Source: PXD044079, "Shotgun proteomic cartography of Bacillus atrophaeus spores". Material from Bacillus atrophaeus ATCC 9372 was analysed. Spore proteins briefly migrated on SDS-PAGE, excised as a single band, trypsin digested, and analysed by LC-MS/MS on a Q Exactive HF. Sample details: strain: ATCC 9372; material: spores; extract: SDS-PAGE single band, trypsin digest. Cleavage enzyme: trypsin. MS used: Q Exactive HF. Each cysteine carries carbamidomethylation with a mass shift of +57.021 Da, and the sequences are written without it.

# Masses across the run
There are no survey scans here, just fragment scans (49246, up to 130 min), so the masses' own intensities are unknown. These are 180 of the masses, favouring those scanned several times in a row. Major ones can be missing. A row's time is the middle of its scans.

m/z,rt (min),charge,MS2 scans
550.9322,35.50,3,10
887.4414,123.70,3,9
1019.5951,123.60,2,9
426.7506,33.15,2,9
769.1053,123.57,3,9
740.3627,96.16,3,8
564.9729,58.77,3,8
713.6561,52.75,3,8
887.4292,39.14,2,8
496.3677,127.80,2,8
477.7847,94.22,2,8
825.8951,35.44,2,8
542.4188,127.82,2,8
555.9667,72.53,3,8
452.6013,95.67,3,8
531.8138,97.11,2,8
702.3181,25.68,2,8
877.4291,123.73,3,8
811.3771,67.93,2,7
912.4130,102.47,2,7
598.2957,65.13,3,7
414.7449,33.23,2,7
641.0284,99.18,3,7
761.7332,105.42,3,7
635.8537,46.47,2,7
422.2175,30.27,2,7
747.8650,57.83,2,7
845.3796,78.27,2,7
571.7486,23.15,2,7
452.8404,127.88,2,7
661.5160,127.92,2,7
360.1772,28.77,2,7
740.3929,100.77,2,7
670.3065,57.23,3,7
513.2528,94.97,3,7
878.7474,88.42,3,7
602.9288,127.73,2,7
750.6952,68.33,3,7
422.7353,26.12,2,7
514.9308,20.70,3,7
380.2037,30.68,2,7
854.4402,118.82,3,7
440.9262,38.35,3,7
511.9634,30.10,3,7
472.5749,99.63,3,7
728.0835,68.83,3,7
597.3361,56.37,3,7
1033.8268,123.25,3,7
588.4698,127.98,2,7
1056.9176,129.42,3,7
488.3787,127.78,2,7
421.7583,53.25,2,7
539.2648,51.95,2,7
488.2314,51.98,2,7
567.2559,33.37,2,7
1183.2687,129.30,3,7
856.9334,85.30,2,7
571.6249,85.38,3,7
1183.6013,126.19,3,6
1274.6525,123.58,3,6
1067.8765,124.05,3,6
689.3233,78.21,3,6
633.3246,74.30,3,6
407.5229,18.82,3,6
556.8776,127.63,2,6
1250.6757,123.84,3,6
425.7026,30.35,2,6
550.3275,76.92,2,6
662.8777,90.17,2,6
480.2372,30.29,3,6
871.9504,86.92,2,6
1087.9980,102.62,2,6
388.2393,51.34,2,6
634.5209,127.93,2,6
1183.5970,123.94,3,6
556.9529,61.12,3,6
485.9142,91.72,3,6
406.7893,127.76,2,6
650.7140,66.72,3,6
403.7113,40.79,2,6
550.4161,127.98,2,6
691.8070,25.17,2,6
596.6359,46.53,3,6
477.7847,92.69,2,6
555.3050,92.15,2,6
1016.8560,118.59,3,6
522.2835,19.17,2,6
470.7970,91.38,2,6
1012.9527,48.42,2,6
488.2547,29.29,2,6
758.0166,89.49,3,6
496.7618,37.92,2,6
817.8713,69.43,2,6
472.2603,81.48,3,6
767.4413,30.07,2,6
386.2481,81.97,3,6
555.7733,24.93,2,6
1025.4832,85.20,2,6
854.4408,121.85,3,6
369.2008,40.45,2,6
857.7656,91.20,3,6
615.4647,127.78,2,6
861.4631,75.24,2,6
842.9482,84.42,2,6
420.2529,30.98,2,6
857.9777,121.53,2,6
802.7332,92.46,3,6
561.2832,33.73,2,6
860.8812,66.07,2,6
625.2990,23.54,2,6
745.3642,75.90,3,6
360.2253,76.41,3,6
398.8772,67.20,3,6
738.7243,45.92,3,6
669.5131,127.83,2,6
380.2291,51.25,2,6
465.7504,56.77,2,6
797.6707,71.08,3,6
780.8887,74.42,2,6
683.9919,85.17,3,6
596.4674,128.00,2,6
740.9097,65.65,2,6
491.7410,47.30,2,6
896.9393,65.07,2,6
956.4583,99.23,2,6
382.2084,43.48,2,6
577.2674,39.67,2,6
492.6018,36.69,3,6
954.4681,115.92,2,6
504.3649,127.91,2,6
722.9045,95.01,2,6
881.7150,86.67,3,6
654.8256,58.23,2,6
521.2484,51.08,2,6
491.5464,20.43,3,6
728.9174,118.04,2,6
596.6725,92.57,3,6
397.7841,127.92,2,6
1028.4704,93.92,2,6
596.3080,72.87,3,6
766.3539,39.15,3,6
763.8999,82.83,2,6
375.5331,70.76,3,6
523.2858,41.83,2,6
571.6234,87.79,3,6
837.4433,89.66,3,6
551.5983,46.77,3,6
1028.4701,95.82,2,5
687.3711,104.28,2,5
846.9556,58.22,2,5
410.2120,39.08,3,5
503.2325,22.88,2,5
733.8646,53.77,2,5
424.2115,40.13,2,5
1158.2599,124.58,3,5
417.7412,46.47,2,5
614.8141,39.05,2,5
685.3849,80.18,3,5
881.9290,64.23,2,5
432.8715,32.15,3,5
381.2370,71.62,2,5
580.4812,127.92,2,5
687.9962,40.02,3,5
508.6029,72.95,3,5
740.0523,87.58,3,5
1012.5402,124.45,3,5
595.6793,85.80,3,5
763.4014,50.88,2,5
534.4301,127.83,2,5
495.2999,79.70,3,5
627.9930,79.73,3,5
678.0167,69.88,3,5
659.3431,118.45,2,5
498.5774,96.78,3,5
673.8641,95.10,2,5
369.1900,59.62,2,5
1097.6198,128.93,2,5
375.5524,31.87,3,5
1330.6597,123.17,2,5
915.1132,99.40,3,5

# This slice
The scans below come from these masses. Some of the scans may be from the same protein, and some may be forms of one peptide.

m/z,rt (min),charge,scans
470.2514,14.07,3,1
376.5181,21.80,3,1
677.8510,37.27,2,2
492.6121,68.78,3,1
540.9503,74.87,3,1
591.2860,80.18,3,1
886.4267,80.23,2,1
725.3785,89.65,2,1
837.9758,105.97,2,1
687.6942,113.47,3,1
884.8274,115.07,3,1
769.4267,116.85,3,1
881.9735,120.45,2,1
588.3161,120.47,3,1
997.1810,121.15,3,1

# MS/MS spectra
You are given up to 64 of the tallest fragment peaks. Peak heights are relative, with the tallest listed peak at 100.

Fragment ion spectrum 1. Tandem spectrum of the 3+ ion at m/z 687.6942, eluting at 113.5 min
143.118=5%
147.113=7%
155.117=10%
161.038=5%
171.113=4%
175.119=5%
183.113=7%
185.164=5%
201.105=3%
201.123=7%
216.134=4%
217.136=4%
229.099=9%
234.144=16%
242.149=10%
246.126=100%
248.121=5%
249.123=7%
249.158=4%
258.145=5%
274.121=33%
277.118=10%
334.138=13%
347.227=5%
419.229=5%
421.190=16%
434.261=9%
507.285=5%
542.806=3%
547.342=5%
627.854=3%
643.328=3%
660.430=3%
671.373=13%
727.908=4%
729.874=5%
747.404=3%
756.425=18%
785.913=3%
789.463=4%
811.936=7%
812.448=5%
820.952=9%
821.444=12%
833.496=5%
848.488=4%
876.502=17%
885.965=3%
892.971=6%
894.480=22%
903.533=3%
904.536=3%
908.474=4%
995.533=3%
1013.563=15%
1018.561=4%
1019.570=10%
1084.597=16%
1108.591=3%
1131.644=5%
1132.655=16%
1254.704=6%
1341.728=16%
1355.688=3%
First choice: CLFEGISGLAHSELLSLSK - 99%
Source protein: Integrase phage SPbeta (BATR1942_07680, A0ABN3Z8P0)
Matched peaks:
a2: 246.126
b2: 274.121
y17 2+: 894.480
y15 2+: 756.425
y8: 876.502
y2: 234.144
y13: 1341.728
b3: 421.190
y10: 1084.597
y9: 1013.563
y13 2+: 671.373
internal FEG: 334.138
internal GLA: 242.149
internal FE: 277.118
y16 2+: 820.952
y4: 434.261
y16-H2O 2+: 811.936
internal IS: 201.123
y1: 147.113
internal IS-H2O: 183.113
internal FE-CO: 249.123
y12: 1254.704
internal GI-CO: 143.118
y9 2+: 507.285
y3: 347.227
internal GIS: 258.145
y5: 547.342
internal GI: 171.113
y7: 789.463
y14 2+: 727.908
y2-H2O: 216.134
y12 2+: 627.854
y17-NH3 2+: 885.965
y6: 660.430
y10 2+: 542.806

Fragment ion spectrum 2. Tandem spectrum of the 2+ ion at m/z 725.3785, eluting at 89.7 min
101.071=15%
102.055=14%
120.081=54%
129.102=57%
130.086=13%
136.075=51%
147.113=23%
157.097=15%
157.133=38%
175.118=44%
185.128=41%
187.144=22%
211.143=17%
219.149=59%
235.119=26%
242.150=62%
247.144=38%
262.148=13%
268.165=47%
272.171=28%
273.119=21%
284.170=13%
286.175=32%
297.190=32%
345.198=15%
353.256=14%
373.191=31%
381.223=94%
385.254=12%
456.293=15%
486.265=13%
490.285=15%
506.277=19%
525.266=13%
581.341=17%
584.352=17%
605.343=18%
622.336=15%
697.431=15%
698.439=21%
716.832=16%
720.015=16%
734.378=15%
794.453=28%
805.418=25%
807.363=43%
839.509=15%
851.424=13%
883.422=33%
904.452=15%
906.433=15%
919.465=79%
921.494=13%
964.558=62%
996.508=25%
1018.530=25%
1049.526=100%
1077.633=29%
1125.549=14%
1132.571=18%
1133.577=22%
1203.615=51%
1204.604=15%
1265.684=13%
First choice: VFANVNAEVMISR - 99%
Source protein: 2-dehydropantoate 2-reductase (BATR1942_04985, A0ABN3Z831)
Matched peaks:
y8: 919.465
a2: 219.149
imm F: 120.081
y11: 1203.615
y1: 175.118
b2: 247.144
y7: 805.418
y9: 1018.530
y10 13C: 1133.577
y4: 506.277
y5: 605.343
y10: 1132.571
y6: 734.378
imm E: 102.055
y2: 262.148

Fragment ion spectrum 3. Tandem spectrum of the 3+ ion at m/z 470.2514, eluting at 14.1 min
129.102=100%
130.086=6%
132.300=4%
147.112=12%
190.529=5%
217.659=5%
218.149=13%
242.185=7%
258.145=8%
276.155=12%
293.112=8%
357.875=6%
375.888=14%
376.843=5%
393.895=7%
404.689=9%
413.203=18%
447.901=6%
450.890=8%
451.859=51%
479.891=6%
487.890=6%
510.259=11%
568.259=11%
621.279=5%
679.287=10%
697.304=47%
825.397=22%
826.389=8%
First choice: KKLDGQTQYEAK - 90%
Source protein: Cell shape-determining protein MreC (BATR1942_11775, A0ABM5LZH0)
Matched peaks:
b2 2+: 129.102
y2: 218.149
y1: 147.112
y10-NH3 2+: 568.259
y4: 510.259
y1-NH3: 130.086
y5-NH3: 621.279

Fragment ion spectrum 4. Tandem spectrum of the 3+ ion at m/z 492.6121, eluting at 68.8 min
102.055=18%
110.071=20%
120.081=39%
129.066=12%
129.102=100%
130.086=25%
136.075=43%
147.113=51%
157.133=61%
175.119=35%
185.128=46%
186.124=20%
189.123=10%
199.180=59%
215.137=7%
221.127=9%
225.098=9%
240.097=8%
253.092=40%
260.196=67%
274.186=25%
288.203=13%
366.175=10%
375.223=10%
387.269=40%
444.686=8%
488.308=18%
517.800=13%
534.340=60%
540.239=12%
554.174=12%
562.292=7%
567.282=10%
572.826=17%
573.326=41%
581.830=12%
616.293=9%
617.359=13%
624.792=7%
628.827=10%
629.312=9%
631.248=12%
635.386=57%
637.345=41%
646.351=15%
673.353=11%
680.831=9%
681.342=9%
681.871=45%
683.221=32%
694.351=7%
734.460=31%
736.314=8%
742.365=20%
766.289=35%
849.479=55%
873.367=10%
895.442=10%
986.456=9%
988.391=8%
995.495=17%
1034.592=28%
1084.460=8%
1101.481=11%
First choice: LAEQGKDVTFLVR - 99%
Source protein: 2-dehydropantoate 2-reductase (BATR1942_04985, A0ABN3Z831)
Matched peaks:
a2: 157.133
y4: 534.340
y5: 635.386
y7: 849.479
b2: 185.128
y12 2+: 681.871
y10-NH3 2+: 573.326
y11-H2O 2+: 637.345
y3: 387.269
imm F: 120.081
y1: 175.119
y6: 734.460
y9: 1034.592
y2: 274.186
b7: 742.365
internal GK: 186.124
imm E: 102.055
y10-H2O 2+: 572.826
y11 2+: 646.351
y9 2+: 517.800
y10 2+: 581.830
y12-NH3 2+: 673.353
Likely also present: LIDHTNYELDIK, charge 3, m/z 491.92; its peaks: y1 147.113, y2 260.196, y3 375.223, y4 488.308, b6 694.351, b8 986.456, y8 995.495

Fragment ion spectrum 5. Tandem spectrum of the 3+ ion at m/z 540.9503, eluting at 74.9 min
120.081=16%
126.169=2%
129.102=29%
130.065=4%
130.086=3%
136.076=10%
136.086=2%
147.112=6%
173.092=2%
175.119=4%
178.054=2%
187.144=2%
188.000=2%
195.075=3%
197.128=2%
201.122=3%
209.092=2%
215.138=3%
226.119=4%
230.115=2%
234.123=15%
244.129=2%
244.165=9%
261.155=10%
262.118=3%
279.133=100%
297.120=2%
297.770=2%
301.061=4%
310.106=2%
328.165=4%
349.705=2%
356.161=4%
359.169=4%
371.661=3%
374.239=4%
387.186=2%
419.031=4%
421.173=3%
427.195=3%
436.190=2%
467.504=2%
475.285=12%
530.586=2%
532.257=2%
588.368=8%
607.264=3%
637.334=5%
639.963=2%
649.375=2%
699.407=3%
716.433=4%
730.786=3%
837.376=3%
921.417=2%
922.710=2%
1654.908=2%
First choice: NPDKWYTQITINK - 99%
Source protein: Cell shape-determining protein MreC (BATR1942_11775, A0ABM5LZH0)
Matched peaks:
y1-H2O: 129.102
y4: 475.285
imm Y: 136.076
y2: 261.155
y5: 588.368
y1: 147.112
y3: 374.239
y6: 716.433
y1-NH3: 130.086
y6-NH3: 699.407
b2-NH3: 195.075
y2-NH3: 244.129
b3-NH3: 310.106

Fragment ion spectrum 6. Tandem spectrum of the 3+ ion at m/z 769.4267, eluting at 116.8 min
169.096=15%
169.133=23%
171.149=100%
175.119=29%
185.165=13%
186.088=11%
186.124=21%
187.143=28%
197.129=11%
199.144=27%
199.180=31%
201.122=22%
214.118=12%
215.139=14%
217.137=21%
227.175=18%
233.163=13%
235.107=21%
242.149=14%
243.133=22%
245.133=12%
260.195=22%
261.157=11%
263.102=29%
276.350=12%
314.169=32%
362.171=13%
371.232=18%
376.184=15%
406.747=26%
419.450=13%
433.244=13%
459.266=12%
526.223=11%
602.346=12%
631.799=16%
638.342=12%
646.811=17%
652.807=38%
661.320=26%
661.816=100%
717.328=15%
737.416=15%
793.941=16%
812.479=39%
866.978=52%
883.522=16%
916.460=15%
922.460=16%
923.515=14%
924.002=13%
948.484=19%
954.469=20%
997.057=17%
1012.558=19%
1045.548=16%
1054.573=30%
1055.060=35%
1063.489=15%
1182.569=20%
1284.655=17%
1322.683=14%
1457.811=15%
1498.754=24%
First choice: VVDFIFQNDISKDVALIEIK - 90%
Source protein: DUF4263 domain-containing protein (BATR1942_00120, A0ABM5LSY5)
Matched peaks:
a2: 171.149
y15 2+: 866.978
b3: 314.169
y18 2+: 1054.573
b2: 199.144
y2: 260.195
y3-H2O: 371.232
y17 2+: 997.057
y8-NH3: 883.522
y18-H2O 2+: 1045.548
internal DFI: 376.184
y13: 1457.811
y16 2+: 923.515
internal VDF: 362.171
Likely also present: IAVGPEAVGCIDIEAPIIDNLK, charge 3, m/z 769.75; its peaks: y5 602.346, b8 737.416, y7 812.479, b10 954.469, y9 1012.558

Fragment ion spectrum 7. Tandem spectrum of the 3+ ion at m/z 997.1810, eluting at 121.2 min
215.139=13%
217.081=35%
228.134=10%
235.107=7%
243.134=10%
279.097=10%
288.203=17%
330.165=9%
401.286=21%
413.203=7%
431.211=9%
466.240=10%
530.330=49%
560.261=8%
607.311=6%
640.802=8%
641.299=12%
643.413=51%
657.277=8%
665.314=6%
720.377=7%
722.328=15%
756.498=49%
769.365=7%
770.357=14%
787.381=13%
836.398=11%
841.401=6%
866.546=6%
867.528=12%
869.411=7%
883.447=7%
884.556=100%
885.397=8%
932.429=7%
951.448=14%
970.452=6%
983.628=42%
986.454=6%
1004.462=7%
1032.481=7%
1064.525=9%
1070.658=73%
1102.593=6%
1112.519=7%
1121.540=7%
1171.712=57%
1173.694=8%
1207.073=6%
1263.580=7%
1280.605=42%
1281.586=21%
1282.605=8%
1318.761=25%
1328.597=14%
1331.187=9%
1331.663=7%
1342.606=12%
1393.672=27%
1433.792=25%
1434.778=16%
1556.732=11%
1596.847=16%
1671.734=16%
First choice: SEITENLYSKDIYDFTSVQILELIR - 99%
Source protein: Integrase phage SPbeta (BATR1942_07680, A0ABN3Z8P0)
Matched peaks:
y7: 884.556
y9: 1070.658
y10: 1171.712
y5: 643.413
y6: 756.498
y4: 530.330
b11: 1280.605
y8: 983.628
b2: 217.081
b12: 1393.672
y11: 1318.761
y12: 1433.792
y3: 401.286
y2: 288.203
y13: 1596.847
b7-NH3: 770.357
b16-H2O 2+: 951.448
internal IT: 215.139
b7: 787.381
y7-NH3: 867.528
b11 2+ 13C: 641.299
b14 2+: 836.398
b13: 1556.732
internal YD: 279.097
internal NL: 228.134
internal EI: 243.134
b4: 431.211
b3: 330.165
b11 2+: 640.802
b6-NH3: 657.277
b5: 560.261
b4-H2O: 413.203
b11-NH3: 1263.580
b8-H2O: 932.429
b7-H2O: 769.365
y7-H2O: 866.546

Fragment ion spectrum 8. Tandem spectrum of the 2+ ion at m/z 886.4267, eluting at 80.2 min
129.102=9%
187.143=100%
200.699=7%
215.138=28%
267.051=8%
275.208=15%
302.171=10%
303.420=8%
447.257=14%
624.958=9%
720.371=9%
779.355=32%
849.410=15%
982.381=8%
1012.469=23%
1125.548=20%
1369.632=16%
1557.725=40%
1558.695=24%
First choice: TISTDELYECLGDKK - 99%
Source protein: Integrase phage SPbeta (BATR1942_07680, A0ABN3Z8P0)
Matched peaks:
a2: 187.143
y13: 1557.725
y13 2+: 779.355
b2: 215.138
y8: 1012.469
y9: 1125.548
y11: 1369.632
y2: 275.208
y7: 849.410
y4: 447.257
b3: 302.171
y6: 720.371
y1-H2O: 129.102

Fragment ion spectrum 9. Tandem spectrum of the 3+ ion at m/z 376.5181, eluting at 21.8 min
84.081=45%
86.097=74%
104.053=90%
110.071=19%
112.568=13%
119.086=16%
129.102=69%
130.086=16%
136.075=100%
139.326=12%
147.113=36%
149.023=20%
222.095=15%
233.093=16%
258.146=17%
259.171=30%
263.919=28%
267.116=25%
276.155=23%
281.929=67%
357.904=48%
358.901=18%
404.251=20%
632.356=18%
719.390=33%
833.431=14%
First choice: MYNSDIKEK - 99%
Source protein: Integrase phage SPbeta (BATR1942_07680, A0ABN3Z8P0)
Matched peaks:
imm Y: 136.075
imm M: 104.053
imm L/I: 86.097
y1-H2O: 129.102
imm K-NH3: 84.081
y1: 147.113
y6: 719.390
y4 2+: 259.171
a2: 267.116
y2: 276.155
y3: 404.251
y5: 632.356
y2-H2O: 258.146
y1-NH3: 130.086
y7: 833.431

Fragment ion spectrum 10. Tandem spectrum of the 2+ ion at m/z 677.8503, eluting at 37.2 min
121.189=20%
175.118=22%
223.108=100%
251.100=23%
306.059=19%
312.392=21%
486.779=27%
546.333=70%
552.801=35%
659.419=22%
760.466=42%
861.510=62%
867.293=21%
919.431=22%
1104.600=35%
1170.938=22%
First choice: SYDQTTIGSVKR - 99%
Source protein: Integrase phage SPbeta (BATR1942_07680, A0ABN3Z8P0)
Matched peaks:
a2: 223.108
y5: 546.333
y8: 861.510
y7: 760.466
y10: 1104.600
y10 2+: 552.801
y9-NH3 2+: 486.779
b2: 251.100
y6: 659.419
y1: 175.118

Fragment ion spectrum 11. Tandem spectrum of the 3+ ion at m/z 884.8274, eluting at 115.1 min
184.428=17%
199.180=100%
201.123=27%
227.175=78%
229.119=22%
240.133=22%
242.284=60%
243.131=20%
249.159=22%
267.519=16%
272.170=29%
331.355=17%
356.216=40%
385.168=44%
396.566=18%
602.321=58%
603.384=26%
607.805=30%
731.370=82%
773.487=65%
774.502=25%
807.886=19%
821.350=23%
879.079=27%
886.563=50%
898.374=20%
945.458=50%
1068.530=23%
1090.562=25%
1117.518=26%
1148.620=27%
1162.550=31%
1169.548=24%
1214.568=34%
First choice: LLEVQENELDQLNNLIGITNIKK isolated at M+1 - 60%
Source protein: DUF4263 domain-containing protein (BATR1942_00120, A0ABM5LSY5), if the peptide is right
Matched peaks:
a2: 199.180
b2: 227.175
y7: 773.487
y8: 886.563
b3: 356.216
y20 2+: 1148.620
y5: 603.384
y19-NH3 2+: 1090.562

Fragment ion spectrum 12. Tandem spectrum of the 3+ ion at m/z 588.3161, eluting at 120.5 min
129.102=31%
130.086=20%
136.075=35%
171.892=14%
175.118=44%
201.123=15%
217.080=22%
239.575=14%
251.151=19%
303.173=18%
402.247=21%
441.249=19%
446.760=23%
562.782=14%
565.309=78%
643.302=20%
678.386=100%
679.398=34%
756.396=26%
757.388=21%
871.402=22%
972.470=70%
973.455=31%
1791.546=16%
First choice: HIVTNLITDISDFFK - 99%
Source protein: Integrase phage SPbeta (BATR1942_07680, A0ABN3Z8P0)
Matched peaks:
b6: 678.386
b5: 565.309
y8: 972.470
y1-H2O: 129.102
y6: 756.396
b8 2+: 446.760
internal TD: 217.080
y5: 643.302
y1-NH3: 130.086
y3: 441.249
b2: 251.151
internal VT: 201.123

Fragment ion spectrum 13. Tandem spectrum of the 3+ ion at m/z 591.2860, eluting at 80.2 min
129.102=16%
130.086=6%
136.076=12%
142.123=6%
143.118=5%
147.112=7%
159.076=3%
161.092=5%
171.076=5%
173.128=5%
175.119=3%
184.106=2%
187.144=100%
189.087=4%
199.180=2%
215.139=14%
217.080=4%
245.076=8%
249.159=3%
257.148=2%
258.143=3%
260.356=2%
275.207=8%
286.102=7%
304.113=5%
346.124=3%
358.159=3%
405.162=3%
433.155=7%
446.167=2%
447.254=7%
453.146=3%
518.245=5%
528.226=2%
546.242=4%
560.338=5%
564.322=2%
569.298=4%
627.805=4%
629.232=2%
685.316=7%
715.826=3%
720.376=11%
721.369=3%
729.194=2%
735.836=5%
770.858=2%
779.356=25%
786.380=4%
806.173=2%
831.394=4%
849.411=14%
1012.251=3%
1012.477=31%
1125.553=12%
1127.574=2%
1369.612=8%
The same neutral mass as scan 8, in a different charge state and at about the same time. The peaks in common include that scan's y2, y4, y6, y7, y8, y9, y11 and y13 2+.
First choice: TISTDELYECLGDKK - 99%
Source protein: Integrase phage SPbeta (BATR1942_07680, A0ABN3Z8P0)
Matched peaks:
a2: 187.144
y8: 1012.477
y13 2+: 779.356
y1-H2O: 129.102
b2: 215.139
y7: 849.411
imm Y: 136.076
y9: 1125.553
y6: 720.376
internal DE: 245.076
y2: 275.207
y11: 1369.612
y11 2+: 685.316
internal STDE: 433.155
y1: 147.112
y4: 447.254
internal STD-H2O: 286.102
y1-NH3: 130.086
b5: 518.245
y12 2+: 735.836
internal STD: 304.113
internal ST-CO: 161.092
internal ST-H2O: 171.076
y5: 560.338
y7-H2O: 831.394
internal TD: 217.080
internal ST: 189.087
y10 2+: 627.805
internal TDE: 346.124
internal DEL: 358.159
internal YEC: 453.146
internal CLGD: 446.167

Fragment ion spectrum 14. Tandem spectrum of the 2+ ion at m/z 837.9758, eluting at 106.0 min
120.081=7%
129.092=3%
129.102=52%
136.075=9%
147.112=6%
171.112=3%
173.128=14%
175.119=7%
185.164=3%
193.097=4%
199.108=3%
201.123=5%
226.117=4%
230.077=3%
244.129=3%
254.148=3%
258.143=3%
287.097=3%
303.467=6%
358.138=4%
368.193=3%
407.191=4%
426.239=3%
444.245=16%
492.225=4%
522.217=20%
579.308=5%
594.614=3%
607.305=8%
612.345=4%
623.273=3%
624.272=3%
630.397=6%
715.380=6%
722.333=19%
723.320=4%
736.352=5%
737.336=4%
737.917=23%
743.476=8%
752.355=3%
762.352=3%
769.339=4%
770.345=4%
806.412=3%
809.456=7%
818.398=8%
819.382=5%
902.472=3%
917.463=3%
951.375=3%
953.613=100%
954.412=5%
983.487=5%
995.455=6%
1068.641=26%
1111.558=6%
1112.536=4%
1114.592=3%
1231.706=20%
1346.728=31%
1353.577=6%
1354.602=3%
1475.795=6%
First choice: SIKDYDPILATVIAR - 99%
Source protein: Cell shape-determining protein MreC (BATR1942_11775, A0ABM5LZH0)
Matched peaks:
y9: 953.613
y12: 1346.728
y10: 1068.641
y13 2+: 737.917
internal KDYD: 522.217
y11: 1231.706
b6: 722.333
b4: 444.245
a2: 173.128
imm Y: 136.075
b5: 607.305
y7: 743.476
y1: 175.119
y6: 630.397
b7: 819.382
b2: 201.123
a5: 579.308
internal KDY: 407.191
internal KD: 244.129
b4-H2O: 426.239

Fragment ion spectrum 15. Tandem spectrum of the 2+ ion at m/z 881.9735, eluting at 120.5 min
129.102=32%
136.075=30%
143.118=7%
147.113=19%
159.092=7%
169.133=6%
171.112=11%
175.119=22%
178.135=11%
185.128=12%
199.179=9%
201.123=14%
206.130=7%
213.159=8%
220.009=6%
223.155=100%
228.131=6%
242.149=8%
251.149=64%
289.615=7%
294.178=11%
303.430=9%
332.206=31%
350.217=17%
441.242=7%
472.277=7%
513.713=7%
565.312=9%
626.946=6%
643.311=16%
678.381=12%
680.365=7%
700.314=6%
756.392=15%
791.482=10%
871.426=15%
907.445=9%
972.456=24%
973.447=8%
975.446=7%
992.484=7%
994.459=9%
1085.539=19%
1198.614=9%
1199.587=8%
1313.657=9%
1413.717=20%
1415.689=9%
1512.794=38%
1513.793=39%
Same neutral mass as scan 12, at another charge and at about the same time. Recurring here: that scan's b2, b5, b6, y3, y5, y6 and y8.
First choice: HIVTNLITDISDFFK - 99%
Source protein: Integrase phage SPbeta (BATR1942_07680, A0ABN3Z8P0)
Matched peaks:
a2: 223.155
b2: 251.149
y13 13C: 1513.793
y13: 1512.794
y1-H2O: 129.102
b3-H2O: 332.206
y8: 972.456
y12: 1413.717
y1: 147.113
y9: 1085.539
b3: 350.217
y5: 643.311
y7: 871.426
y6: 756.392
internal VT: 201.123
b6: 678.381
y2: 294.178
b7: 791.482
b5: 565.312
y10: 1198.614
internal IV: 213.159
y3: 441.242
internal NL: 228.131

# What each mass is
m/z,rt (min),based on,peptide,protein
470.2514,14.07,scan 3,KKLDGQTQYEAK,Cell shape-determining protein MreC (A0ABM5LZH0)
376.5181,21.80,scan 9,MYNSDIKEK,Integrase phage SPbeta (A0ABN3Z8P0)
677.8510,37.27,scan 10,SYDQTTIGSVKR,Integrase phage SPbeta (A0ABN3Z8P0)
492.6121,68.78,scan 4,LAEQGKDVTFLVR,2-dehydropantoate 2-reductase (A0ABN3Z831)
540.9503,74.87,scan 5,NPDKWYTQITINK,Cell shape-determining protein MreC (A0ABM5LZH0)
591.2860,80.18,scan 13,TISTDELYECLGDKK,Integrase phage SPbeta (A0ABN3Z8P0)
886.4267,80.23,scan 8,TISTDELYECLGDKK,Integrase phage SPbeta (A0ABN3Z8P0)
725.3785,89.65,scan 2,VFANVNAEVMISR,2-dehydropantoate 2-reductase (A0ABN3Z831)
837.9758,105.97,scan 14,SIKDYDPILATVIAR,Cell shape-determining protein MreC (A0ABM5LZH0)
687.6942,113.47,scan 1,CLFEGISGLAHSELLSLSK,Integrase phage SPbeta (A0ABN3Z8P0)
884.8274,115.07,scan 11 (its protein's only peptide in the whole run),LLEVQENELDQLNNLIGITNIKK isolated at M+1 (uncertain),"DUF4263 domain-containing protein (A0ABM5LSY5), if the peptide is right (rests on one peptide)"
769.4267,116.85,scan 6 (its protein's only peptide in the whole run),VVDFIFQNDISKDVALIEIK,DUF4263 domain-containing protein (A0ABM5LSY5) (rests on one peptide)
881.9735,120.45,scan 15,HIVTNLITDISDFFK,Integrase phage SPbeta (A0ABN3Z8P0)
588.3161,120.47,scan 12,HIVTNLITDISDFFK,Integrase phage SPbeta (A0ABN3Z8P0)
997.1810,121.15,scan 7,SEITENLYSKDIYDFTSVQILELIR,Integrase phage SPbeta (A0ABN3Z8P0)

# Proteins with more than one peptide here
- Scans 1, 7, 8, 9, 10, 12, 13 and 15: 6 peptides of Integrase phage SPbeta (BATR1942_07680, A0ABN3Z8P0). These scans cover residues 1-9, 29-65, 92-106, 132-150 and 233-247 of its 325 residues.
- Scans 2 and 4: 2 peptides of 2-dehydropantoate 2-reductase (BATR1942_04985, A0ABN3Z831). These scans cover residues 19-31 and 163-175 of its 304 residues.
- Scans 3, 5 and 14: 3 peptides of Cell shape-determining protein MreC (BATR1942_11775, A0ABM5LZH0). These scans cover residues 77-88 and 108-135 of its 290 residues.